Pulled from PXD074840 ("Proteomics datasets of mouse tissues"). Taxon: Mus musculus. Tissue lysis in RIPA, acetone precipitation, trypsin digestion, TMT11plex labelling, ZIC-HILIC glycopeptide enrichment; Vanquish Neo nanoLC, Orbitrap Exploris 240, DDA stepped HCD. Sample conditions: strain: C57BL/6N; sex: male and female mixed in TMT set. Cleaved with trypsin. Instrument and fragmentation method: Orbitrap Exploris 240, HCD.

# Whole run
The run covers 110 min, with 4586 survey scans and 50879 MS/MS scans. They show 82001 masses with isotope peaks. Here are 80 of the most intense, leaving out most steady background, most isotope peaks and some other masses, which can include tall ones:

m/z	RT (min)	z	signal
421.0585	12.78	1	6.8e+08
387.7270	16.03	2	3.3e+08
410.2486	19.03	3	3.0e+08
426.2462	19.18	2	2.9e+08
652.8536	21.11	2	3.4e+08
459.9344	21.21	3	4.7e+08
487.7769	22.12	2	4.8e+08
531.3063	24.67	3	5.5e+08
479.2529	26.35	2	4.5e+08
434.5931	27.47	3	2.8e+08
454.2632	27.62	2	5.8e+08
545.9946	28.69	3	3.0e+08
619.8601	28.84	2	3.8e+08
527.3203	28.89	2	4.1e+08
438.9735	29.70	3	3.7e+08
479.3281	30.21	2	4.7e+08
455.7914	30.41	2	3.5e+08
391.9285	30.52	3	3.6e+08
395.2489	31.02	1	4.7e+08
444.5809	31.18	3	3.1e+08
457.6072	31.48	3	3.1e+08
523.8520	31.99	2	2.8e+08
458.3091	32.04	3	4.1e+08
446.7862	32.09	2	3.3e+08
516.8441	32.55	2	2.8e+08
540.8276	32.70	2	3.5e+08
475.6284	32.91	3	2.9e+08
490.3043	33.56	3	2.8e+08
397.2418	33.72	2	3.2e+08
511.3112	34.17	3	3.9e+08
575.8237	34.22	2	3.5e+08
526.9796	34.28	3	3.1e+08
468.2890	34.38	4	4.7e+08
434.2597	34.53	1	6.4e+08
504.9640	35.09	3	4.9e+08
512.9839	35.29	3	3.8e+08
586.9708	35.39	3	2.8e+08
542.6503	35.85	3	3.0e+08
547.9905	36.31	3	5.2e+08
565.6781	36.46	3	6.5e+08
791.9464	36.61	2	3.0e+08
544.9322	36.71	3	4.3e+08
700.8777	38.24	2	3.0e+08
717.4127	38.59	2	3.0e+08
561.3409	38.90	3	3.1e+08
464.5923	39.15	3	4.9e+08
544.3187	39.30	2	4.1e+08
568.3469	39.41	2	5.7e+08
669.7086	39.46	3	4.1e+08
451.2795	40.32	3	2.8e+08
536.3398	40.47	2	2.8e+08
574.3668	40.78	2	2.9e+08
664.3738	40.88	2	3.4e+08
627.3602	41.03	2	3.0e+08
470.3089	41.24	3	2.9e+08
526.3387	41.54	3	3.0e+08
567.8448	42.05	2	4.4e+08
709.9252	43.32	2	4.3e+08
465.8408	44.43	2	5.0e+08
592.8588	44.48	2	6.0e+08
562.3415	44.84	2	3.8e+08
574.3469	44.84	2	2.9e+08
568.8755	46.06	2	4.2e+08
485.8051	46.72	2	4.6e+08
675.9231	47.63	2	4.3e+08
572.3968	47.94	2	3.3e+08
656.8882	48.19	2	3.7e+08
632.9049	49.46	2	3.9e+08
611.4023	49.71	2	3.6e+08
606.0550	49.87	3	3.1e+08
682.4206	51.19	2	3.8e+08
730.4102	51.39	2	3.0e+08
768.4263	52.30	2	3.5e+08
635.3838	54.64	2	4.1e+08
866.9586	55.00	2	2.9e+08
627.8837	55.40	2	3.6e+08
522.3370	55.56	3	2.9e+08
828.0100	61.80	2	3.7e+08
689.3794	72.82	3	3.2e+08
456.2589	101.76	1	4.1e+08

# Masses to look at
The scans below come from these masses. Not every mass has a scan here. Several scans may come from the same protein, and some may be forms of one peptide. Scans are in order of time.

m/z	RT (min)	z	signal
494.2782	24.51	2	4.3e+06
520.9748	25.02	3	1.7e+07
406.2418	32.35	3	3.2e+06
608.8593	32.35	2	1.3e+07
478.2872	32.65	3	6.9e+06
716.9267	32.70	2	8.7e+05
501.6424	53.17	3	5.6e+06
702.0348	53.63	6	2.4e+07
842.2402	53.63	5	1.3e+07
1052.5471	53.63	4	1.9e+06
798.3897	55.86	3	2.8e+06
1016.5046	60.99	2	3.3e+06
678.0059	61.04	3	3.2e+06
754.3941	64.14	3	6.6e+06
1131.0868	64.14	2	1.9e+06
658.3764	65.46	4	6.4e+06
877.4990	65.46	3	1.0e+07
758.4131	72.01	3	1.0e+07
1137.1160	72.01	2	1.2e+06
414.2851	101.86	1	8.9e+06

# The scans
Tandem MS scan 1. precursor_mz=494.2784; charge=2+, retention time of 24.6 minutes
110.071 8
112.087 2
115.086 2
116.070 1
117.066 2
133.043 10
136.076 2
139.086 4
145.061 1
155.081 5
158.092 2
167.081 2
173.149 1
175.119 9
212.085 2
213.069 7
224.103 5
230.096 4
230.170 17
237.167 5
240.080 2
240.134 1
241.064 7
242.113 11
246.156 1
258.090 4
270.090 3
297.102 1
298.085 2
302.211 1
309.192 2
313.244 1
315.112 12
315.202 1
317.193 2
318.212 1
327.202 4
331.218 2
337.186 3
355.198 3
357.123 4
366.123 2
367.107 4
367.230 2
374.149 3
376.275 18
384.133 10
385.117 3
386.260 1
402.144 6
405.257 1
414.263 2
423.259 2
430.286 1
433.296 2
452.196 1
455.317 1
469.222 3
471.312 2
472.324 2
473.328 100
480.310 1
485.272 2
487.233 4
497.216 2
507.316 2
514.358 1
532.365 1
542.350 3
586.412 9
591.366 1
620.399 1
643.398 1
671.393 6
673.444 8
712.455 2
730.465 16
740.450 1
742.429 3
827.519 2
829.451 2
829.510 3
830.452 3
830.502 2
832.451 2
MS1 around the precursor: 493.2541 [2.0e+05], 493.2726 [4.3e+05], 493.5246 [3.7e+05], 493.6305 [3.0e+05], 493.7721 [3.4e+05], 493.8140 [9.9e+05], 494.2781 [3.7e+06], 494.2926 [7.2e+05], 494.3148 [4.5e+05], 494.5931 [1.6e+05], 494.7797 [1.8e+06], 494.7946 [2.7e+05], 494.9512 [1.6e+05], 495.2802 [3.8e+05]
Explained peaks: 117.07 -> internal-GS-CO, 133.04 -> a1+, 145.06 -> internal-GS, 155.08 -> internal-PG, 224.10 -> internal-PGS-H2O, 230.10 -> a2+, 230.17 -> intact tag, 240.08 -> b2-H2O+, 242.11 -> internal-PGS, 258.09 -> b2+, 297.10 -> b3-H2O+, 315.11 -> b3+, 355.20 -> internal-PGSL, 374.15 -> a4+, 376.28 -> y1+, 384.13 -> b4-H2O+, 402.14 -> b4+, 405.26 -> y6-H2O++, 414.26 -> y6++, 455.32 -> y2-H2O+, 473.33 -> y2+, 485.27 -> parent-H2O++, 497.22 -> b5-H2O+, 586.41 -> y3+, 673.44 -> y4+, 712.46 -> y5-H2O+, 730.47 -> y5+, 827.52 -> y6+
Candidates:
- C(cam)PGSLPK(tmt) (prob. 99%)
Source protein: Homogentisate 1,2-dioxygenase (Hgd, O09173)

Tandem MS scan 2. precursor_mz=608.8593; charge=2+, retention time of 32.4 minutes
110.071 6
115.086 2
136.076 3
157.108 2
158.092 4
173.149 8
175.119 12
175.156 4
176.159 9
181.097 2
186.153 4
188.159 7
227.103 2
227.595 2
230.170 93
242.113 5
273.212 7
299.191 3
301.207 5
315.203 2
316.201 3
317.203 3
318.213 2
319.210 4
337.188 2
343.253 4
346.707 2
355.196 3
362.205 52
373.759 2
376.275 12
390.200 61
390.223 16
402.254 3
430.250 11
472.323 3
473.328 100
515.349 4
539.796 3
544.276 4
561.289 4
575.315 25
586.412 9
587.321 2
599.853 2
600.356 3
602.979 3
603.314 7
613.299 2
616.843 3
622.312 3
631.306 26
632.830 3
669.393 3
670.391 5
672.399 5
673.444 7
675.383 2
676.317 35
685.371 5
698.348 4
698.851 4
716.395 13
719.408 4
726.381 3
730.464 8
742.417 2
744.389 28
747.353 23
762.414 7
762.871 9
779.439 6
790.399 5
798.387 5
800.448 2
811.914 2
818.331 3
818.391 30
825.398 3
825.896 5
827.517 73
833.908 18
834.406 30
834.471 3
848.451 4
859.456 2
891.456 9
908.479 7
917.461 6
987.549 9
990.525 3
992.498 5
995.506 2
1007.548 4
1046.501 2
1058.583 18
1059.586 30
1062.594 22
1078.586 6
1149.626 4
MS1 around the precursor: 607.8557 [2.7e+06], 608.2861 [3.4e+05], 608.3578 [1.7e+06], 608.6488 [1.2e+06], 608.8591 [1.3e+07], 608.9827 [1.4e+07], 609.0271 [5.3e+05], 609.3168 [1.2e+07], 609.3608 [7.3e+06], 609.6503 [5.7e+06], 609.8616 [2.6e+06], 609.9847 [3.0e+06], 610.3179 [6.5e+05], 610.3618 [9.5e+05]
Against scan 1, the neutral mass is about 229.16 Da heavier. Shared peaks include that scan's y1+, y2+, y3+, y4+, y5+ and y6+. Moved by the same mass: scan 1's b3+ to 544.28, b4+ to 631.31.
Explained peaks: 230.17 -> intact tag, 242.11 -> internal-PGS, 355.20 -> internal-PGSL, 362.21 -> a1+, 376.28 -> y1+, 390.20 -> b1+, 473.33 -> y2+, 544.28 -> b3+, 586.41 -> y3+, 599.85 -> parent-H2O++, 600.36 -> parent-H2O++ isotope, 603.31 -> a4+, 613.30 -> b4-H2O+, 631.31 -> b4+, 673.44 -> y4+, 716.40 -> a5+, 726.38 -> b5-H2O+, 730.46 -> y5+, 744.39 -> b5+, 827.52 -> y6+
Candidates:
- (tmt)-C(cam)PGSLPK(tmt) (prob. 99%)
Source protein: Homogentisate 1,2-dioxygenase (Hgd, O09173)
Further peaks fit a co-eluting peptide: (tmt)-AEMDAAVESC(cam)K(tmt)R, charge 3, m/z 608.98; its peaks: 175.12 -> y1+, 430.25 -> b2+, 561.29 -> b3+, 676.32 -> b4+, 747.35 -> b5+, 779.44 -> y4+, 818.39 -> b6+, 908.48 -> y5+, 917.46 -> b7+, 1007.55 -> y6+, 1046.50 -> b8+, 1078.59 -> y7+, 1149.63 -> y8+

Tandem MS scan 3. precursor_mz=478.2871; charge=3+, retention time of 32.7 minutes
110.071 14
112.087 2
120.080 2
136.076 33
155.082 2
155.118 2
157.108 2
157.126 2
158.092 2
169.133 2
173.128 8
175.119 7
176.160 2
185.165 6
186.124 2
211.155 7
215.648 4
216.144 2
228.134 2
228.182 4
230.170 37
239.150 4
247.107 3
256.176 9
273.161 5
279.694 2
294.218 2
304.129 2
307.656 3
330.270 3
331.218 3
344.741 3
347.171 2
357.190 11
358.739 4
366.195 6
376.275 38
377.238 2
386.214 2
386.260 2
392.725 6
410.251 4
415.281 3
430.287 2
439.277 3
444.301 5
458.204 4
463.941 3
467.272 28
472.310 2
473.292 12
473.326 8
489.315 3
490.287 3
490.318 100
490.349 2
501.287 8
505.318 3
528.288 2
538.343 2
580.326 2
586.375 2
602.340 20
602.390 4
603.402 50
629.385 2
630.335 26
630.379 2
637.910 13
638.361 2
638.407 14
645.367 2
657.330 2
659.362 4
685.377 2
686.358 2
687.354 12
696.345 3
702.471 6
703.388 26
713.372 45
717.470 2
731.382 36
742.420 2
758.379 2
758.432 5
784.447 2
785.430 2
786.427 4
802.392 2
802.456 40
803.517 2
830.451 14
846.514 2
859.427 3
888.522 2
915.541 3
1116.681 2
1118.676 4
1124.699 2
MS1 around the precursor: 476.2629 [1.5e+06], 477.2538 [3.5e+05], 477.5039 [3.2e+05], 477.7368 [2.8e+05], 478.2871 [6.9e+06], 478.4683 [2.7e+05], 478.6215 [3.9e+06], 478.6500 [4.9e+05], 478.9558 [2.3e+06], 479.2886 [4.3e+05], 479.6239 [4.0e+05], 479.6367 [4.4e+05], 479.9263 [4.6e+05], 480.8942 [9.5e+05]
Explained peaks: 112.09 -> R-NH3 immonium, 120.08 -> b2-NH3++, 136.08 -> Y immonium, 155.08 -> internal-PG, 228.13 -> internal-IN, 228.18 -> a2+, 230.17 -> intact tag, 239.15 -> b2-NH3+, 256.18 -> b2+, 357.19 -> b7-H2O++, 366.20 -> b7++, 376.28 -> y1+, 410.25 -> b4+, 439.28 -> a5+, 467.27 -> b5+, 472.31 -> y2-H2O+, 473.29 -> y2-NH3+, 490.32 -> y2+, 586.38 -> y3-NH3+, 602.34 -> a6+, 603.40 -> y3+, 630.34 -> b6+, 702.47 -> y4+, 703.39 -> a7+, 713.37 -> b7-H2O+, 731.38 -> b7+, 802.46 -> a8+, 803.52 -> y5+, 830.45 -> b8+
Candidates:
- RVPGGYTVINK(tmt) (prob. 99%)
Source protein: Homogentisate 1,2-dioxygenase (Hgd, O09173)

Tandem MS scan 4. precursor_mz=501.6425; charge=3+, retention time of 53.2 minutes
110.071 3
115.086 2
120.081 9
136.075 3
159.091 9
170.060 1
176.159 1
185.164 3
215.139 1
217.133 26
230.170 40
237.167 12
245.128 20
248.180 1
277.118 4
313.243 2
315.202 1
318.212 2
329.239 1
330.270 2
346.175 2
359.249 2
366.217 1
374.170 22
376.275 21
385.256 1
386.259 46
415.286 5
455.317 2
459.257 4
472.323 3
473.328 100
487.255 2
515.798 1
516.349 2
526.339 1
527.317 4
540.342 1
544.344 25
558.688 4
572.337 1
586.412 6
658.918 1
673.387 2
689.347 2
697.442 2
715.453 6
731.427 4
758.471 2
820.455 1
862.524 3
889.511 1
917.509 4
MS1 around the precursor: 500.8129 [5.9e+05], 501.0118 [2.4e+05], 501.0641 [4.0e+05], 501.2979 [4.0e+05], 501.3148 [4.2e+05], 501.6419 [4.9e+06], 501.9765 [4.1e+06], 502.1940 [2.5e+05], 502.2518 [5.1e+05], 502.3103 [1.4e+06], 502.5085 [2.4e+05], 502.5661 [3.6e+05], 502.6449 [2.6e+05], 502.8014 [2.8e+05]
Explained peaks: 120.08 -> F immonium, 159.09 -> W immonium, 217.13 -> internal-PF-CO, 230.17 -> intact tag, 237.17 -> y2++, 245.13 -> internal-PF, 277.12 -> internal-FE, 359.25 -> y1-NH3+, 374.17 -> internal-PFE, 376.28 -> y1+, 455.32 -> y2-H2O+, 459.26 -> b5++, 473.33 -> y2+, 487.26 -> internal-PFEI, 515.80 -> b6++, 516.35 -> a2+, 526.34 -> b2-H2O+, 527.32 -> b2-NH3+, 544.34 -> b2+, 586.41 -> y3+, 658.92 -> y7++, 697.44 -> y4-H2O+, 715.45 -> y4+, 731.43 -> internal-K(tmt)PFE, 862.52 -> y5+, 889.51 -> a5+, 917.51 -> b5+
Candidates:
- WK(tmt)PFEIPK(tmt) (prob. 99%)
Source protein: Homogentisate 1,2-dioxygenase (Hgd, O09173)

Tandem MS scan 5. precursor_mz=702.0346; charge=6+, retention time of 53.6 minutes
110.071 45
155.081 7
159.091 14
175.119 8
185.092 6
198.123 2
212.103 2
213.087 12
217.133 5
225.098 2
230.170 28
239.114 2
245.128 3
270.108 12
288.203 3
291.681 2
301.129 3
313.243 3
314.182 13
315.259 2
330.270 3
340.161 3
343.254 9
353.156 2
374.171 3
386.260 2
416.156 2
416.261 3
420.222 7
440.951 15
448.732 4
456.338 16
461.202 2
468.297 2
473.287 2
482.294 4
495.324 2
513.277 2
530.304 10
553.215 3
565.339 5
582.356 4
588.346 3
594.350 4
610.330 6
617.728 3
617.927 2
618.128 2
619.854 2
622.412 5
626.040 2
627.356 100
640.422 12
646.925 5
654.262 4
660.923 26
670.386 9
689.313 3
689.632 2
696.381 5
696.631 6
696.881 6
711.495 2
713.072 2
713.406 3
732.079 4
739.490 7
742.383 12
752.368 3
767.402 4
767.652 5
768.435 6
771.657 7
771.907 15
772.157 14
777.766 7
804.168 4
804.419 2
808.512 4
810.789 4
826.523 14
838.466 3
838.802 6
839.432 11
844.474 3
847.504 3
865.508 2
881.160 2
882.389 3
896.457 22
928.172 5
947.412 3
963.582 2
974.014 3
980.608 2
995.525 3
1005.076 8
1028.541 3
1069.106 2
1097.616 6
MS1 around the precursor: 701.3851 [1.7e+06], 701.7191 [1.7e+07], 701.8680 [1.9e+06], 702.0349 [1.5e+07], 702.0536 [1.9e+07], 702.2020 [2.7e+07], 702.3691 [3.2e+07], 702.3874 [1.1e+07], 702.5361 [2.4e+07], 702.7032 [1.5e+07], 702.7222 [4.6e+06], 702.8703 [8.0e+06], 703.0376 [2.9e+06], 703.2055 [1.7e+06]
Explained peaks: 110.07 -> H immonium, 155.08 -> internal-GP, 159.09 -> W immonium, 175.12 -> y1+, 185.09 -> internal-PS, 212.10 -> internal-PN, 213.09 -> internal-PD, 217.13 -> internal-PF-CO, 225.10 -> internal-SH, 230.17 -> intact tag, 239.11 -> internal-TH, 245.13 -> internal-PF, 270.11 -> internal-GPD, 288.20 -> y2+, 301.13 -> internal-NW, 314.18 -> y5++, 315.26 -> a1+, 340.16 -> internal-PNQ, 343.25 -> b1+, 353.16 -> internal-THN, 374.17 -> internal-PFE, 416.16 -> internal-NWD, 416.26 -> y3+, 420.22 -> y7++, 440.95 -> b8+++, 448.73 -> y8++, 456.34 -> b2+, 461.20 -> internal-PFES, 473.29 -> b7-H2O++, 482.29 -> b7++, 495.32 -> internal-HK(tmt), 513.28 -> y4-NH3+, 530.30 -> y4+, 553.22 -> internal-HNWD, 565.34 -> b11+++, 582.36 -> internal-SHK(tmt), 594.35 -> b12+++, 610.33 -> y5-NH3+, 622.41 -> b4-H2O+, 627.36 -> y5+, 640.42 -> b4+, 660.92 -> b8++, 670.39 -> b14+++, 689.31 -> internal-PFESID, 711.50 -> a5+, 713.07 -> b15+++, 713.41 -> b15+++ isotope, 732.08 -> b16+++, 739.49 -> b5+, 742.38 -> y6+, 777.77 -> b17+++, 808.51 -> b6-H2O+, 810.79 -> b18+++, 826.52 -> b6+, 839.43 -> y7+, 844.47 -> b19+++, 847.50 -> b11++, 865.51 -> internal-PSVSHK(tmt), 896.46 -> y8+, 928.17 -> b21+++, 963.58 -> b7+, 995.53 -> y9+, 1005.08 -> b14++, 1028.54 -> b23+++, 1069.11 -> b15++, 1097.62 -> b16++
Candidates:
- (tmt)-ILPSVSHK(tmt)PFESIDQGHVTHNWDEVGPDPNQLR (prob. 99%)
Source protein: Homogentisate 1,2-dioxygenase (Hgd, O09173)

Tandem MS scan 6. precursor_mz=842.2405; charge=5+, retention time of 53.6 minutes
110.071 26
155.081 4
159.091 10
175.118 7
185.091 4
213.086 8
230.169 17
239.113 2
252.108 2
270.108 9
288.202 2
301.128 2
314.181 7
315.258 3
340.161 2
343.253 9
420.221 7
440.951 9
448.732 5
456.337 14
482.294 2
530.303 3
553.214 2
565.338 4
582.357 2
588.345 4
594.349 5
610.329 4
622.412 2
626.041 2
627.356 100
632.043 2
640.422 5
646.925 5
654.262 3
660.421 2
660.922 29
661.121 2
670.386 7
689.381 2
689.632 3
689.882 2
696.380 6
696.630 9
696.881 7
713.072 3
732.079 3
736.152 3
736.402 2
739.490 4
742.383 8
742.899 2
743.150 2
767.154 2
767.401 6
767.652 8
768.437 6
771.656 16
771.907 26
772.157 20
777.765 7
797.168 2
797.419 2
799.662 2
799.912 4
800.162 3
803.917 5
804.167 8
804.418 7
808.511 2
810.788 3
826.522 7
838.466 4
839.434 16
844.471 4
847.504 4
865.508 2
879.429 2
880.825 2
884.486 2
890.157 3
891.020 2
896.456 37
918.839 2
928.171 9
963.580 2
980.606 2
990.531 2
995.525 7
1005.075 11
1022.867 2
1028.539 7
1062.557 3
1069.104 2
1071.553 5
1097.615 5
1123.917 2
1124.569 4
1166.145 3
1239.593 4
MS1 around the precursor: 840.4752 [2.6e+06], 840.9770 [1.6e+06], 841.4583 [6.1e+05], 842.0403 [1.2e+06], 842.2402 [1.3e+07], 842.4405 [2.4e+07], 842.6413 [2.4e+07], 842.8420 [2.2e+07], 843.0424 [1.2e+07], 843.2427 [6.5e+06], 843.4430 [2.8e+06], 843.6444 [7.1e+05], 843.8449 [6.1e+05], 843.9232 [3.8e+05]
The same neutral mass as scan 5, at another charge and at about the same time. Recurring here: scan 5's y5+, y5++, y6+, y7+, y7++, y8+, y8++ and y9+.
Explained peaks: 110.07 -> H immonium, 155.08 -> internal-GP, 159.09 -> W immonium, 175.12 -> y1+, 185.09 -> internal-PS, 213.09 -> internal-PD, 230.17 -> intact tag, 239.11 -> internal-TH, 252.11 -> internal-HN, 270.11 -> internal-GPD, 288.20 -> y2+, 301.13 -> internal-NW, 314.18 -> y5++, 315.26 -> a1+, 340.16 -> internal-PNQ, 343.25 -> b1+, 420.22 -> y7++, 440.95 -> b8+++, 448.73 -> y8++, 456.34 -> b2+, 482.29 -> b7++, 530.30 -> y4+, 553.21 -> internal-HNWD, 565.34 -> b11+++, 582.36 -> internal-SHK(tmt), 594.35 -> b12+++, 610.33 -> y5-NH3+, 622.41 -> b4-H2O+, 627.36 -> y5+, 632.04 -> b13+++, 640.42 -> b4+, 660.92 -> b8++, 670.39 -> b14+++, 713.07 -> b15+++, 732.08 -> b16+++, 739.49 -> b5+, 742.38 -> y6+, 777.77 -> b17+++, 808.51 -> b6-H2O+, 810.79 -> b18+++, 826.52 -> b6+, 839.43 -> y7+, 844.47 -> b19+++, 847.50 -> b11++, 865.51 -> internal-PSVSHK(tmt), 879.43 -> y8-NH3+, 890.16 -> b20+++, 891.02 -> b12++, 896.46 -> y8+, 928.17 -> b21+++, 963.58 -> b7+, 995.53 -> y9+, 1005.08 -> b14++, 1028.54 -> b23+++, 1069.10 -> b15++, 1071.55 -> b24+++, 1097.62 -> b16++, 1124.57 -> y10+, 1166.15 -> b17++, 1239.59 -> y11+
Candidates:
- (tmt)-ILPSVSHK(tmt)PFESIDQGHVTHNWDEVGPDPNQLR (prob. 99%)
Source protein: Homogentisate 1,2-dioxygenase (Hgd, O09173)

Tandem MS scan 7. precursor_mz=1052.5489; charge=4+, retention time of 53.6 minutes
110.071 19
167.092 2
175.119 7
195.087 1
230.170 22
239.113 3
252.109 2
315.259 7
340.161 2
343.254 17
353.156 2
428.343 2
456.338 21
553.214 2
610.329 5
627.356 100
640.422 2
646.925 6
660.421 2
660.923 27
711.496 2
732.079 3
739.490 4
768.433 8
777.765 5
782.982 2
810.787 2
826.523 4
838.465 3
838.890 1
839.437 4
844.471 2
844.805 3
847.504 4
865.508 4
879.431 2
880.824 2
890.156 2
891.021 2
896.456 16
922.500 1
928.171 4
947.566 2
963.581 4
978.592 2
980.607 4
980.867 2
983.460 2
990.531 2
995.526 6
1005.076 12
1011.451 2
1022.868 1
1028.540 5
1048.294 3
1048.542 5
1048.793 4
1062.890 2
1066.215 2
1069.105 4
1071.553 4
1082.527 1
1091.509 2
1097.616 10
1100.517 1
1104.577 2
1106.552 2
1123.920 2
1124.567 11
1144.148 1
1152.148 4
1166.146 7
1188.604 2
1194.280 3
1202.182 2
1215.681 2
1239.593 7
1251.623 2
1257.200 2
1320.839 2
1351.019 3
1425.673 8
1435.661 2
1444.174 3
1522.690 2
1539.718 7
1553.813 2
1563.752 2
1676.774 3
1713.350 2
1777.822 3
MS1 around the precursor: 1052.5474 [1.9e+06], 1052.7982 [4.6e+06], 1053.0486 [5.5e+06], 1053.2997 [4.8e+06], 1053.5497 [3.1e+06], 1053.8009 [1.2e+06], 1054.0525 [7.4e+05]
The same neutral mass as scan 6, at another charge and at about the same time. Recurring here: that scan's b24+++, y1+, y5+, y7+, y8+, y9+, y10+ and y11+.
Explained peaks: 110.07 -> H immonium, 167.09 -> internal-GH-CO, 175.12 -> y1+, 195.09 -> internal-GH, 230.17 -> intact tag, 239.11 -> internal-TH, 252.11 -> internal-HN, 315.26 -> a1+, 340.16 -> internal-PNQ, 343.25 -> b1+, 353.16 -> internal-THN, 428.34 -> a2+, 456.34 -> b2+, 553.21 -> internal-HNWD, 610.33 -> y5-NH3+, 627.36 -> y5+, 640.42 -> b4+, 660.92 -> b8++, 711.50 -> a5+, 732.08 -> b16+++, 739.49 -> b5+, 777.77 -> b17+++, 782.98 -> b10++, 810.79 -> b18+++, 826.52 -> b6+, 838.89 -> y14++, 839.44 -> y7+, 844.47 -> b19+++, 844.81 -> b19+++ isotope, 847.50 -> b11++, 865.51 -> internal-PSVSHK(tmt), 879.43 -> y8-NH3+, 890.16 -> b20+++, 891.02 -> b12++, 896.46 -> y8+, 928.17 -> b21+++, 947.57 -> b13++, 963.58 -> b7+, 995.53 -> y9+, 1005.08 -> b14++, 1028.54 -> b23+++, 1048.29 -> parent-NH3++++, 1048.54 -> parent-NH3++++ isotope, 1048.79 -> parent-NH3++++ 2nd isotope, 1069.11 -> b15++, 1071.55 -> b24+++, 1091.51 -> y19-NH3++, 1097.62 -> b16++, 1104.58 -> b25+++, 1106.55 -> y10-H2O+, 1124.57 -> y10+, 1166.15 -> b17++, 1194.28 -> b28+++, 1215.68 -> b18++, 1239.59 -> y11+, 1257.20 -> b19-H2O++, 1320.84 -> b8+, 1425.67 -> y12+, 1435.66 -> y25-NH3++, 1444.17 -> y25++, 1522.69 -> y13-NH3+, 1539.72 -> y13+, 1676.77 -> y14+, 1777.82 -> y15+
Candidates:
- (tmt)-ILPSVSHK(tmt)PFESIDQGHVTHNWDEVGPDPNQLR (prob. 99%)
Source protein: Homogentisate 1,2-dioxygenase (Hgd, O09173)

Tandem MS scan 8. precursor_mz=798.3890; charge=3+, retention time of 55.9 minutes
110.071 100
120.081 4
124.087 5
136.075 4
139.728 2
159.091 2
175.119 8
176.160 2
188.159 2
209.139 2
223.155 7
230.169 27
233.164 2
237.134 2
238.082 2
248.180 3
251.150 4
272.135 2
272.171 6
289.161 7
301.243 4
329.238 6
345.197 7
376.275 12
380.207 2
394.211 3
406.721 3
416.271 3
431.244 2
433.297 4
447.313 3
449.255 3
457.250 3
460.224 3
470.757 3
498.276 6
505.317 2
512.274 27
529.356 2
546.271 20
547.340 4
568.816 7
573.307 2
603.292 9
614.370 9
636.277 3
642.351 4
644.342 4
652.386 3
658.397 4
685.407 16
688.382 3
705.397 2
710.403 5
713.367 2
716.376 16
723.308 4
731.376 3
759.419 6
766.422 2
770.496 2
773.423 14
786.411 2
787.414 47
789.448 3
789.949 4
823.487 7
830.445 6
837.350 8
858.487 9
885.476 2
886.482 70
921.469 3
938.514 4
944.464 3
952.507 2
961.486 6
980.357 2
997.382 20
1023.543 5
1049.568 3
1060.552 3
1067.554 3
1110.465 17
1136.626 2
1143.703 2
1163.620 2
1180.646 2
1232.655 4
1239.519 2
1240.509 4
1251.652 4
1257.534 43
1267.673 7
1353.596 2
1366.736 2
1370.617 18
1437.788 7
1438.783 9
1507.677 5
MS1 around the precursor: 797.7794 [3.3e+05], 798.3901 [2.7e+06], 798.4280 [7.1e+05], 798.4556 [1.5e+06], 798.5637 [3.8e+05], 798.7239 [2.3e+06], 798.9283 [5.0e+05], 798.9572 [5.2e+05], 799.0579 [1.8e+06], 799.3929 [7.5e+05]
Explained peaks: 110.07 -> H immonium, 120.08 -> F immonium, 175.12 -> y1+, 209.14 -> internal-VH-CO, 223.16 -> internal-HI-CO, 230.17 -> intact tag, 237.13 -> internal-VH, 251.15 -> internal-HI, 272.14 -> y2-NH3+, 289.16 -> y2+, 431.24 -> b2+, 512.27 -> b8++, 546.27 -> b3+, 568.82 -> b9++, 603.29 -> b4+, 636.28 -> y5+, 642.35 -> b10++, 688.38 -> a5+, 716.38 -> b5+, 723.31 -> y6+, 759.42 -> a6+, 787.41 -> b6+, 837.35 -> y7+, 858.49 -> a7+, 886.48 -> b7+, 980.36 -> y8-NH3+, 997.38 -> y8+, 1023.54 -> b8+, 1110.47 -> y9+, 1136.63 -> b9+, 1239.52 -> y10-H2O+, 1240.51 -> y10-NH3+, 1257.53 -> y10+, 1353.60 -> y11-NH3+, 1370.62 -> y11+, 1507.68 -> y12+
Candidates:
- (tmt)-SNN(deam)GLAVHIFLC(cam)NSSMENR (prob. 98%)
Source protein: Homogentisate 1,2-dioxygenase (Hgd, O09173)

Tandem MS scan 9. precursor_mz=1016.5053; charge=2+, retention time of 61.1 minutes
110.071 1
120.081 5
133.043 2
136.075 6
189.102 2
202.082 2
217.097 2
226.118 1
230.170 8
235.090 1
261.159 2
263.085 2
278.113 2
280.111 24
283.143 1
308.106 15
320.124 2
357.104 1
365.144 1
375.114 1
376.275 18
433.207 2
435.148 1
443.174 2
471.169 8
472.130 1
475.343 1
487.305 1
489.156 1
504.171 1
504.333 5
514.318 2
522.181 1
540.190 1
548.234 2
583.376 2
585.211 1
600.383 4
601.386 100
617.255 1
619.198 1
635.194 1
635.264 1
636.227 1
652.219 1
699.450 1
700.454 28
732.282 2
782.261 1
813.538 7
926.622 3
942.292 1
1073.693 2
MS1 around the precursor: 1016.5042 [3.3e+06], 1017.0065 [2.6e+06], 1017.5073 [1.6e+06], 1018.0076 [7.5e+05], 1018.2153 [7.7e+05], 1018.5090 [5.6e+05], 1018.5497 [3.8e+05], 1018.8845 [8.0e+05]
Explained peaks: 120.08 -> F immonium, 133.04 -> a1+, 136.08 -> Y immonium, 202.08 -> internal-NS, 226.12 -> internal-PQ, 230.17 -> intact tag, 261.16 -> internal-FL, 278.11 -> internal-YN, 280.11 -> a2+, 308.11 -> b2+, 320.12 -> internal-GDF, 365.14 -> internal-YNS, 375.11 -> internal-SDGD, 376.28 -> y1+, 433.21 -> internal-GDFL, 435.15 -> internal-DGDF, 443.17 -> a3+, 471.17 -> b3+, 487.31 -> y2-NH3+, 504.33 -> y2+, 583.38 -> y3-H2O+, 585.21 -> b4+, 601.39 -> y3+, 700.45 -> y4+, 813.54 -> y5+, 926.62 -> y6+, 942.29 -> b8-NH3+, 1073.69 -> y7+
Candidates:
- C(cam)FYNSDGDFLIVPQK(tmt) (prob. 99%)
Source protein: Homogentisate 1,2-dioxygenase (Hgd, O09173)

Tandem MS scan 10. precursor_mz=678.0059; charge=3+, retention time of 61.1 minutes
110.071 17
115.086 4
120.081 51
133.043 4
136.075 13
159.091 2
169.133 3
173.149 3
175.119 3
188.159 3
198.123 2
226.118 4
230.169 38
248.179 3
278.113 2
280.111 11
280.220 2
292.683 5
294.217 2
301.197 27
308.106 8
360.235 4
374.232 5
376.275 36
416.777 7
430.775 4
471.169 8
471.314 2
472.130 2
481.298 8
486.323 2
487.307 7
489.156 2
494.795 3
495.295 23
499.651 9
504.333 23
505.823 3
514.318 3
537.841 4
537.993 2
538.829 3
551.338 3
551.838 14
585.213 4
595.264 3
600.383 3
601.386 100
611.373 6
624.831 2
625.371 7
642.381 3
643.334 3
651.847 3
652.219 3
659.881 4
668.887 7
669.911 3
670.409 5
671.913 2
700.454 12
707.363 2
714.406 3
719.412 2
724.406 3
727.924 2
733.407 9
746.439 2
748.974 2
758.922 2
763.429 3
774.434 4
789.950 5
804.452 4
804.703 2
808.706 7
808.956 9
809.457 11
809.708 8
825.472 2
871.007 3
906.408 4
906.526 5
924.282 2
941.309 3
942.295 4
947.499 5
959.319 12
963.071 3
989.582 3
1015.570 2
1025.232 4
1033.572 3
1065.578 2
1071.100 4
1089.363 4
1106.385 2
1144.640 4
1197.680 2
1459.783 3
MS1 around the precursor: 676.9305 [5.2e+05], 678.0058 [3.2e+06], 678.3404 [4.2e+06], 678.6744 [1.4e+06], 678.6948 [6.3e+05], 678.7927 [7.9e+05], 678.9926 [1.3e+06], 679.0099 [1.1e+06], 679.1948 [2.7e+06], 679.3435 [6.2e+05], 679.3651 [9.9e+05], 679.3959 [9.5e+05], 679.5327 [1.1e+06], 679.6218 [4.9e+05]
Same neutral mass as scan 9, in a different charge state and at about the same time. The peaks in common include that scan's b2+, b3+, b4+, y1+, y2+, y3+ and y4+.
Explained peaks: 120.08 -> F immonium, 133.04 -> a1+, 136.08 -> Y immonium, 198.12 -> internal-PQ-CO, 226.12 -> internal-PQ, 230.17 -> intact tag, 278.11 -> internal-YN, 280.11 -> a2+, 292.68 -> y3-NH3++, 301.20 -> y3++, 308.11 -> b2+, 376.28 -> y1+, 471.17 -> b3+, 486.32 -> y2-H2O+, 487.31 -> y2-NH3+, 504.33 -> y2+, 585.21 -> b4+, 601.39 -> y3+, 700.45 -> y4+, 724.41 -> y11++, 941.31 -> b8-H2O+, 942.30 -> b8-NH3+, 959.32 -> b8+, 1089.36 -> b9-NH3+, 1106.39 -> b9+
Candidates:
- C(cam)FYNSDGDFLIVPQK(tmt) (prob. 99%)
Source protein: Homogentisate 1,2-dioxygenase (Hgd, O09173)

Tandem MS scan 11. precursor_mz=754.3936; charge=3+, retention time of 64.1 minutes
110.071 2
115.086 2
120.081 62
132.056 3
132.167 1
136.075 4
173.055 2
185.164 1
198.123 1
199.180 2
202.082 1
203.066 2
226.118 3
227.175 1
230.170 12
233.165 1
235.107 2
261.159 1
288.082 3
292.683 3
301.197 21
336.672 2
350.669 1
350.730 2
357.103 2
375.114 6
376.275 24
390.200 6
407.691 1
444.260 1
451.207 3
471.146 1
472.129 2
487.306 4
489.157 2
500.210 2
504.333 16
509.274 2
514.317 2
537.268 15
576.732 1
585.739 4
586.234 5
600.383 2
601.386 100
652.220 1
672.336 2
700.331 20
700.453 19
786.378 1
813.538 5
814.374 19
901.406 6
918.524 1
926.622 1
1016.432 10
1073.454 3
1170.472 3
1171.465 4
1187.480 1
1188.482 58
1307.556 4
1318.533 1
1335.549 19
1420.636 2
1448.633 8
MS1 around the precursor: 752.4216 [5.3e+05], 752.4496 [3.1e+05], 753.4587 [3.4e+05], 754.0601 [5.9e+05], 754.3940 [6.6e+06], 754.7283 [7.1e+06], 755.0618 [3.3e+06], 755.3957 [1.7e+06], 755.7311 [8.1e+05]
Against scan 9, the neutral mass is about 229.16 Da heavier. Recurring here: scan 9's y1+, y2+, y3+, y4+, y5+ and y6+. Shifted by that mass: scan 9's b2+ to 537.27, b3+ to 700.33, b4+ to 814.37.
Explained peaks: 120.08 -> F immonium, 136.08 -> Y immonium, 173.06 -> internal-DG, 198.12 -> internal-PQ-CO, 199.18 -> internal-LI-CO, 202.08 -> internal-NS, 203.07 -> internal-SD, 226.12 -> internal-PQ, 227.18 -> internal-LI, 230.17 -> intact tag, 233.17 -> internal-FL-CO, 261.16 -> internal-FL, 288.08 -> internal-DGD, 292.68 -> y3-NH3++, 301.20 -> y3++, 350.73 -> y4++, 375.11 -> internal-SDGD, 376.28 -> y1+, 390.20 -> b1+, 487.31 -> y2-NH3+, 504.33 -> y2+, 509.27 -> a2+, 537.27 -> b2+, 601.39 -> y3+, 672.34 -> a3+, 700.33 -> b3+, 700.45 -> y4+, 786.38 -> a4+, 813.54 -> y5+, 814.37 -> b4+, 901.41 -> b5+, 926.62 -> y6+, 1016.43 -> b6+, 1073.45 -> b7+, 1170.47 -> b8-H2O+, 1171.47 -> b8-H2O+ isotope, 1188.48 -> b8+, 1307.56 -> a9+, 1318.53 -> b9-NH3+, 1335.55 -> b9+, 1420.64 -> a10+, 1448.63 -> b10+
Candidates:
- (tmt)-C(cam)FYNSDGDFLIVPQK(tmt) (prob. 99%)
Source protein: Homogentisate 1,2-dioxygenase (Hgd, O09173)

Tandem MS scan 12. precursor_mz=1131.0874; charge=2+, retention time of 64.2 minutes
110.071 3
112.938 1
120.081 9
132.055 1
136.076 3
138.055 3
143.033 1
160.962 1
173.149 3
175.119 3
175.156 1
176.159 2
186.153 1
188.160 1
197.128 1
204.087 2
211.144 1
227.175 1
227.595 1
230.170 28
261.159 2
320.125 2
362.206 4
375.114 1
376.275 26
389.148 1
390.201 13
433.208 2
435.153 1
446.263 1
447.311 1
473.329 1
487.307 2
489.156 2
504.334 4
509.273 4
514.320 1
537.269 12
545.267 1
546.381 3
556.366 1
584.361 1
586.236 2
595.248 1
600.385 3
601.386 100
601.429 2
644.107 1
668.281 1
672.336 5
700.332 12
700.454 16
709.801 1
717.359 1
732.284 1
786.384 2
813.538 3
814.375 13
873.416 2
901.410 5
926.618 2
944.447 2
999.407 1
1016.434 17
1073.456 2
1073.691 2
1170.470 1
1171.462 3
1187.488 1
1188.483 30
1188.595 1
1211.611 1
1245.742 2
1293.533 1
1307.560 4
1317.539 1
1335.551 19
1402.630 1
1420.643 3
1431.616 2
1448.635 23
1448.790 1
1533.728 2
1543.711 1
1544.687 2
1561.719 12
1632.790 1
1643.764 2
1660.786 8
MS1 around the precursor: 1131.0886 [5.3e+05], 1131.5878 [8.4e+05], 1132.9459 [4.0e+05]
The same neutral mass as scan 11, in a different charge state and at about the same time. Shared peaks include scan 11's b9+, b10+, y1+, y2+, y3+, y4+, y5+ and y6+.
Explained peaks: 120.08 -> F immonium, 136.08 -> Y immonium, 197.13 -> internal-VP, 227.18 -> internal-LI, 230.17 -> intact tag, 261.16 -> internal-FL, 320.13 -> internal-GDF, 362.21 -> a1+, 375.11 -> internal-SDGD, 376.28 -> y1+, 390.20 -> b1+, 433.21 -> internal-GDFL, 435.15 -> internal-DGDF, 487.31 -> y2-NH3+, 504.33 -> y2+, 509.27 -> a2+, 537.27 -> b2+, 584.36 -> y3-NH3+, 601.39 -> y3+, 672.34 -> a3+, 700.33 -> b3+, 700.45 -> y4+, 786.38 -> a4+, 813.54 -> y5+, 814.38 -> b4+, 873.42 -> a5+, 901.41 -> b5+, 926.62 -> y6+, 999.41 -> b6-NH3+, 1016.43 -> b6+, 1073.46 -> b7+, 1073.69 -> y7+, 1170.47 -> b8-H2O+, 1171.46 -> b8-NH3+, 1188.48 -> b8+, 1245.74 -> y9+, 1307.56 -> a9+, 1317.54 -> b9-H2O+, 1335.55 -> b9+, 1420.64 -> a10+, 1431.62 -> b10-NH3+, 1448.64 -> b10+, 1533.73 -> a11+, 1543.71 -> b11-H2O+, 1544.69 -> b11-NH3+, 1561.72 -> b11+, 1632.79 -> a12+, 1643.76 -> b12-NH3+, 1660.79 -> b12+
Candidates:
- (tmt)-C(cam)FYNSDGDFLIVPQK(tmt) (prob. 99%)
Source protein: Homogentisate 1,2-dioxygenase (Hgd, O09173)

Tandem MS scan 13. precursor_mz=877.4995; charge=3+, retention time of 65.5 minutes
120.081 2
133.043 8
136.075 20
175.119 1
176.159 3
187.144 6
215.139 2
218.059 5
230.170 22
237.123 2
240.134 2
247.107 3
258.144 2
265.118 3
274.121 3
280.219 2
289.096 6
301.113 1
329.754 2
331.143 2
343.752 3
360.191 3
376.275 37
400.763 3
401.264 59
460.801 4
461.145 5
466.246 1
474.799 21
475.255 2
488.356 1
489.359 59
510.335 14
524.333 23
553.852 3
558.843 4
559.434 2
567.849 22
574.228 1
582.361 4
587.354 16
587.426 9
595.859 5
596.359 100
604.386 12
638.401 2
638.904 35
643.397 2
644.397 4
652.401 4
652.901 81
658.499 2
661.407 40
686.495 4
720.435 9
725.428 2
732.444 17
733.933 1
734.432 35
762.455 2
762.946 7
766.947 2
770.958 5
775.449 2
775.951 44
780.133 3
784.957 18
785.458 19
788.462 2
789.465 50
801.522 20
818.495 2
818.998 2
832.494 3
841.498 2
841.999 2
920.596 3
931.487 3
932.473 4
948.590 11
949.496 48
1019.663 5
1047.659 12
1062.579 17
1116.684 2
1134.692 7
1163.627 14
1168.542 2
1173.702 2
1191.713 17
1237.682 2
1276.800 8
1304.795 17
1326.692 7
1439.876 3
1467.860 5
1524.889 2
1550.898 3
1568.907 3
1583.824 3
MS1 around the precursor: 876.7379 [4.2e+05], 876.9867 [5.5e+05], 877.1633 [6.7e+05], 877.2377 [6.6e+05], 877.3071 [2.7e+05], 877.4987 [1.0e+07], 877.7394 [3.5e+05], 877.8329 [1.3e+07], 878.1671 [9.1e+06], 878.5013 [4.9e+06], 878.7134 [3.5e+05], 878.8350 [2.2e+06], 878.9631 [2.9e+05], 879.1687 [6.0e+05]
Explained peaks: 120.08 -> F immonium, 133.04 -> C(cam) immonium, 136.08 -> Y immonium, 187.14 -> internal-TL-CO, 215.14 -> internal-TL, 218.06 -> internal-C(cam)G, 230.17 -> intact tag, 237.12 -> internal-YT-CO, 240.13 -> internal-SGL-H2O, 247.11 -> internal-YT-H2O, 258.14 -> internal-SGL, 265.12 -> internal-YT, 274.12 -> internal-LC(cam), 289.10 -> internal-C(cam)GA, 301.11 -> internal-GAGD, 331.14 -> internal-LC(cam)G, 343.75 -> b2++, 376.28 -> y1+, 401.26 -> b3++, 466.25 -> y7-H2O++, 474.80 -> b4++, 475.26 -> y7++, 489.36 -> y2+, 524.33 -> b5++, 558.84 -> b6-H2O++, 559.43 -> a1+, 567.85 -> b6++, 587.35 -> y3-NH3+, 587.43 -> b1+, 596.36 -> b7++, 604.39 -> y3+, 643.40 -> y4-H2O+, 652.90 -> b8++, 658.50 -> a2+, 661.41 -> y4+, 686.50 -> b2+, 725.43 -> b9-H2O++, 732.44 -> y5+, 734.43 -> b9++, 775.95 -> b10-H2O++, 784.96 -> b10++, 785.46 -> b10++ isotope, 789.47 -> y6+, 801.52 -> b3+, 832.49 -> b11-H2O++, 841.50 -> b11++, 842.00 -> b11++ isotope, 920.60 -> a4+, 931.49 -> y7-H2O+, 932.47 -> y7-NH3+, 948.59 -> b4+, 949.50 -> y7+, 1019.66 -> a5+, 1047.66 -> b5+, 1062.58 -> y8+, 1116.68 -> b6-H2O+, 1134.69 -> b6+, 1163.63 -> y9+, 1173.70 -> b7-H2O+, 1191.71 -> b7+, 1276.80 -> a8+, 1304.80 -> b8+, 1326.69 -> y10+, 1467.86 -> b9+, 1550.90 -> b10-H2O+, 1568.91 -> b10+, 1583.82 -> y13+
Candidates:
- (tmt)-K(tmt)VDFVSGLYTLC(cam)GAGDIK(tmt) (prob. 99%)
Source protein: Homogentisate 1,2-dioxygenase (Hgd, O09173)

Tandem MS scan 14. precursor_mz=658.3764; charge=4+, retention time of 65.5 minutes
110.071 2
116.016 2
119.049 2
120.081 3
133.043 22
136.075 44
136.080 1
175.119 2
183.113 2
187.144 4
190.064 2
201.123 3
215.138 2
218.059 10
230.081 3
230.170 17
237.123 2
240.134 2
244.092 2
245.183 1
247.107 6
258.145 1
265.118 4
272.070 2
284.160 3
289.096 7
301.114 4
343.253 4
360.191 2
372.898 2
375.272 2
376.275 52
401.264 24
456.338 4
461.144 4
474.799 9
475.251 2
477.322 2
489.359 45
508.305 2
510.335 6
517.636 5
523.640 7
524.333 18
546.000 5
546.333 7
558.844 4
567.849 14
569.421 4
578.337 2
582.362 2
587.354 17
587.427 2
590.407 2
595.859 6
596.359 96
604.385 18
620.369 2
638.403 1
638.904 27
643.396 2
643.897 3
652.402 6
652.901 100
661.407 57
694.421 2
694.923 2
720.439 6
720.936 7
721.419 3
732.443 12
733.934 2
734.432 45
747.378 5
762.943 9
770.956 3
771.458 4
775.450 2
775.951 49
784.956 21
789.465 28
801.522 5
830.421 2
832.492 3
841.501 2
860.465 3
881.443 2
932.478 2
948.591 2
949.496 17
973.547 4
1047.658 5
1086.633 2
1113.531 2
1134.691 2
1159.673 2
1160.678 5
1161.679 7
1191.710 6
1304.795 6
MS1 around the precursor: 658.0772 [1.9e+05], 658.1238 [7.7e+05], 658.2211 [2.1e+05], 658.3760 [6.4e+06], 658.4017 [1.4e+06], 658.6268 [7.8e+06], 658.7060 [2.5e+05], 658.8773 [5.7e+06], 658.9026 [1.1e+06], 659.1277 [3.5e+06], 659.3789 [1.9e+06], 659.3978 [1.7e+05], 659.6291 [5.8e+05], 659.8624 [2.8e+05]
Same neutral mass as scan 13, in a different charge state and at about the same time. Recurring here: scan 13's y1+, y2+, y3+, y4+, y5+, y6+, y7+ and y7++.
Explained peaks: 120.08 -> F immonium, 133.04 -> C(cam) immonium, 136.08 -> Y immonium, 187.14 -> internal-TL-CO, 190.06 -> internal-C(cam)G-CO, 215.14 -> internal-TL, 218.06 -> internal-C(cam)G, 230.17 -> intact tag, 237.12 -> internal-YT-CO, 240.13 -> internal-SGL-H2O, 244.09 -> internal-AGD, 245.18 -> y2++, 247.11 -> internal-YT-H2O, 258.15 -> internal-SGL, 265.12 -> internal-YT, 289.10 -> internal-C(cam)GA, 301.11 -> internal-GAGD, 376.28 -> y1+, 401.26 -> b3++, 474.80 -> b4++, 475.25 -> y7++, 489.36 -> y2+, 524.33 -> b5++, 558.84 -> b6-H2O++, 567.85 -> b6++, 587.35 -> y3-NH3+, 587.43 -> b1+, 596.36 -> b7++, 604.39 -> y3+, 643.40 -> y4-H2O+, 643.90 -> b8-H2O++, 652.90 -> b8++, 661.41 -> y4+, 732.44 -> y5+, 734.43 -> b9++, 771.46 -> y6-H2O+, 775.95 -> b10-H2O++, 784.96 -> b10++, 789.47 -> y6+, 801.52 -> b3+, 832.49 -> b11-H2O++, 841.50 -> b11++, 948.59 -> b4+, 949.50 -> y7+, 1047.66 -> b5+, 1134.69 -> b6+, 1191.71 -> b7+, 1304.80 -> b8+
Candidates:
- (tmt)-K(tmt)VDFVSGLYTLC(cam)GAGDIK(tmt) (prob. 99%)
Source protein: Homogentisate 1,2-dioxygenase (Hgd, O09173)
Further peaks fit a co-eluting peptide: (tmt)-LILPGLMSSR, charge 2, m/z 658.40; its peaks: 175.12 -> y1+, 456.34 -> b2+, 569.42 -> b3+, 747.38 -> y7+, 860.47 -> y8+, 973.55 -> y9+

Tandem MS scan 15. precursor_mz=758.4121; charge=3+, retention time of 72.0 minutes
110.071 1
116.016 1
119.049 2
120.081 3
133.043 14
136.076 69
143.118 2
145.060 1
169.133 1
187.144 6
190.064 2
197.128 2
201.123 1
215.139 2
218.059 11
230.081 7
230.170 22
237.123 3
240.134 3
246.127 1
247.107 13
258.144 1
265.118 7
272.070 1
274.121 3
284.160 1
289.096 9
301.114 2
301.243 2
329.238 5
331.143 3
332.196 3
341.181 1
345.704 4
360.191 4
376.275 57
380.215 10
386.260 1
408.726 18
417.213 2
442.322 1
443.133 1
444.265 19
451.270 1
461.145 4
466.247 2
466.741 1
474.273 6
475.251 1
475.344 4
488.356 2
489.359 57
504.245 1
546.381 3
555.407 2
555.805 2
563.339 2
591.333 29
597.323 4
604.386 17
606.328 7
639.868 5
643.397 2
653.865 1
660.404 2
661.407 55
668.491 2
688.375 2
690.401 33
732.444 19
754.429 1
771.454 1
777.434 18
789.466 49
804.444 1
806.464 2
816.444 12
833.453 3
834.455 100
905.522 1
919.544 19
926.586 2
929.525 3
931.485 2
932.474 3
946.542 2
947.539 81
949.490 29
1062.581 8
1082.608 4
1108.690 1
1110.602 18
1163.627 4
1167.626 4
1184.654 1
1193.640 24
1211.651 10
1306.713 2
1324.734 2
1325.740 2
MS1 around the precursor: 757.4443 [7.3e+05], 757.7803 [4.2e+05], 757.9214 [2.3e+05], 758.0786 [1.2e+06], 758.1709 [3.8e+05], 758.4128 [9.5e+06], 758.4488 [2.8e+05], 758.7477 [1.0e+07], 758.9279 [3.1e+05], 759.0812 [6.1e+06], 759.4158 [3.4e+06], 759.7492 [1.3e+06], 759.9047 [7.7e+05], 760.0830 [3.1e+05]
Against scan 14, the neutral mass is about 357.26 Da lighter. Recurring here: that scan's y1+, y2+, y3+, y4+, y5+, y6+, y7+ and y7++. Moved by the same mass: that scan's b3+ to 444.27 (b2+ here), b4+ to 591.33 (b3+ here), b5+ to 690.40 (b4+ here), b6+ to 777.43 (b5+ here), b7+ to 834.46 (b6+ here).
Explained peaks: 120.08 -> F immonium, 133.04 -> C(cam) immonium, 136.08 -> Y immonium, 145.06 -> internal-SG, 187.14 -> internal-TL-CO, 190.06 -> internal-C(cam)G-CO, 197.13 -> internal-TL-H2O, 215.14 -> internal-TL, 218.06 -> internal-C(cam)G, 230.17 -> intact tag, 237.12 -> internal-YT-CO, 240.13 -> internal-SGL-H2O, 246.13 -> internal-LC(cam)-CO, 247.11 -> internal-YT-H2O, 258.14 -> internal-SGL, 265.12 -> internal-YT, 274.12 -> internal-LC(cam), 289.10 -> internal-C(cam)GA, 301.11 -> internal-GAGD, 301.24 -> a1+, 329.24 -> b1+, 331.14 -> internal-LC(cam)G, 376.28 -> y1+, 444.27 -> b2+, 466.25 -> y7-H2O++, 466.74 -> y7-NH3++, 475.25 -> y7++, 489.36 -> y2+, 563.34 -> a3+, 591.33 -> b3+, 604.39 -> y3+, 643.40 -> y4-H2O+, 661.41 -> y4+, 690.40 -> b4+, 732.44 -> y5+, 771.45 -> y6-H2O+, 777.43 -> b5+, 789.47 -> y6+, 806.46 -> a6+, 816.44 -> b6-H2O+, 834.46 -> b6+, 919.54 -> a7+, 929.53 -> b7-H2O+, 931.49 -> y7-H2O+, 932.47 -> y7-NH3+, 947.54 -> b7+, 949.49 -> y7+, 1062.58 -> y8+, 1082.61 -> a8+, 1110.60 -> b8+, 1163.63 -> y9+, 1193.64 -> b9-H2O+, 1211.65 -> b9+, 1306.71 -> b10-H2O+, 1324.73 -> b10+, 1325.74 -> b10+ isotope
Candidates:
- (tmt)-VDFVSGLYTLC(cam)GAGDIK(tmt) (prob. 99%)
Source protein: Homogentisate 1,2-dioxygenase (Hgd, O09173)

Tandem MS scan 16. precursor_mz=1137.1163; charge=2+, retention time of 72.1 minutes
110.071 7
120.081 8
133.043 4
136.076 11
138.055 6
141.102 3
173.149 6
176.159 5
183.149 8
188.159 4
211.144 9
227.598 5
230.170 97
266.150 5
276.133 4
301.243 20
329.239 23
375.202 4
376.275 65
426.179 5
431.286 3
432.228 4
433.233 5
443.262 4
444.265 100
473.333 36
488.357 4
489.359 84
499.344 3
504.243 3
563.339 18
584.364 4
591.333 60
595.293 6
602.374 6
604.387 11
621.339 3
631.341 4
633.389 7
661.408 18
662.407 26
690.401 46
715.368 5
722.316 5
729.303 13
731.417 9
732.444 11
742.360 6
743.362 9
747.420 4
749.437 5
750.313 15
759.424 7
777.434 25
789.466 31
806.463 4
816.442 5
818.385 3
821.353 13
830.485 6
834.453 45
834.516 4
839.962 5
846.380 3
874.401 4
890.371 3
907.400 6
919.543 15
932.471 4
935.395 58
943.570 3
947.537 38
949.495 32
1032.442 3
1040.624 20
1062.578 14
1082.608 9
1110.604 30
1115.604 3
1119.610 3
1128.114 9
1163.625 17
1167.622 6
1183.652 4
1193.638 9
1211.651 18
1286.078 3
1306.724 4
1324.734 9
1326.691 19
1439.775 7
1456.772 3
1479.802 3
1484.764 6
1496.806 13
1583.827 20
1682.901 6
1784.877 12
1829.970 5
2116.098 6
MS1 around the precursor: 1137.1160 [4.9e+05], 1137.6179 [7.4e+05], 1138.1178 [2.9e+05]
Same neutral mass as scan 15, at another charge and at about the same time. Recurring here: that scan's y2+, y3+, y4+, y5+, y6+, y7+, y8+ and y9+.
Explained peaks: 120.08 -> F immonium, 133.04 -> C(cam) immonium, 136.08 -> Y immonium, 230.17 -> intact tag, 301.24 -> a1+, 329.24 -> b1+, 376.28 -> y1+, 444.27 -> b2+, 489.36 -> y2+, 563.34 -> a3+, 591.33 -> b3+, 604.39 -> y3+, 661.41 -> y4+, 662.41 -> a4+, 690.40 -> b4+, 732.44 -> y5+, 749.44 -> a5+, 759.42 -> b5-H2O+, 777.43 -> b5+, 789.47 -> y6+, 806.46 -> a6+, 816.44 -> b6-H2O+, 834.45 -> b6+, 919.54 -> a7+, 932.47 -> y7-NH3+, 947.54 -> b7+, 949.50 -> y7+, 1062.58 -> y8+, 1082.61 -> a8+, 1110.60 -> b8+, 1128.11 -> parent-H2O++, 1163.63 -> y9+, 1183.65 -> a9+, 1193.64 -> b9-H2O+, 1211.65 -> b9+, 1306.72 -> b10-H2O+, 1324.73 -> b10+, 1326.69 -> y10+, 1439.78 -> y11+, 1456.77 -> a11+, 1484.76 -> b11+, 1496.81 -> y12+, 1583.83 -> y13+, 1682.90 -> y14+, 1784.88 -> b15+, 1829.97 -> y15+
Candidates:
- (tmt)-VDFVSGLYTLC(cam)GAGDIK(tmt) (prob. 99%)
Source protein: Homogentisate 1,2-dioxygenase (Hgd, O09173)
Further peaks fit a co-eluting peptide: (tmt)-C(cam)C(cam)AEANPPAC(cam)YGTVLAEFQPLVEEPK(tmt), charge 3, m/z 1136.90; its peaks: 602.37 -> y3+, 731.42 -> y4+, 750.31 -> b4+, 821.35 -> b5+, 830.49 -> y5+, 935.40 -> b6+, 943.57 -> y6+, 1032.44 -> b7+, 1040.62 -> y7+

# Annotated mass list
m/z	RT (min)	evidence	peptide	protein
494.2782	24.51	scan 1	C(cam)PGSLPK(tmt)	Hgd
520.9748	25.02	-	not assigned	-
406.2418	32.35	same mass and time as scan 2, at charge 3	(tmt)-C(cam)PGSLPK(tmt)	Hgd
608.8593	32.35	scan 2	(tmt)-C(cam)PGSLPK(tmt)	Hgd
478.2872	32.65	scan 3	RVPGGYTVINK(tmt)	Hgd
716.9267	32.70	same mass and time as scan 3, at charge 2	RVPGGYTVINK(tmt)	Hgd
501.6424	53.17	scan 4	WK(tmt)PFEIPK(tmt)	Hgd
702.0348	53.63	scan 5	(tmt)-ILPSVSHK(tmt)PFESIDQGHVTHNWDEVGPDPNQLR	Hgd
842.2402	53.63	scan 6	(tmt)-ILPSVSHK(tmt)PFESIDQGHVTHNWDEVGPDPNQLR	Hgd
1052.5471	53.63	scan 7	(tmt)-ILPSVSHK(tmt)PFESIDQGHVTHNWDEVGPDPNQLR	Hgd
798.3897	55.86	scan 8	(tmt)-SNN(deam)GLAVHIFLC(cam)NSSMENR	Hgd
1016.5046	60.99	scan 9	C(cam)FYNSDGDFLIVPQK(tmt)	Hgd
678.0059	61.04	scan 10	C(cam)FYNSDGDFLIVPQK(tmt)	Hgd
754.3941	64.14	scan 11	(tmt)-C(cam)FYNSDGDFLIVPQK(tmt)	Hgd
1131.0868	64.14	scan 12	(tmt)-C(cam)FYNSDGDFLIVPQK(tmt)	Hgd
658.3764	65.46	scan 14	(tmt)-K(tmt)VDFVSGLYTLC(cam)GAGDIK(tmt)	Hgd
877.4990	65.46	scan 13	(tmt)-K(tmt)VDFVSGLYTLC(cam)GAGDIK(tmt)	Hgd
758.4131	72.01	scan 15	(tmt)-VDFVSGLYTLC(cam)GAGDIK(tmt)	Hgd
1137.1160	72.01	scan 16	(tmt)-VDFVSGLYTLC(cam)GAGDIK(tmt)	Hgd
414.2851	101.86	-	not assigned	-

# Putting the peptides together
- Scans 1, 2, 3, 4, 5, 6, 7, 8, 9, 10, 11, 12, 13, 14, 15 and 16: 8 peptides of Homogentisate 1,2-dioxygenase (Hgd, O09173). These scans cover residues 21-27, 64-104, 109-160 and 238-248 of its 445 residues.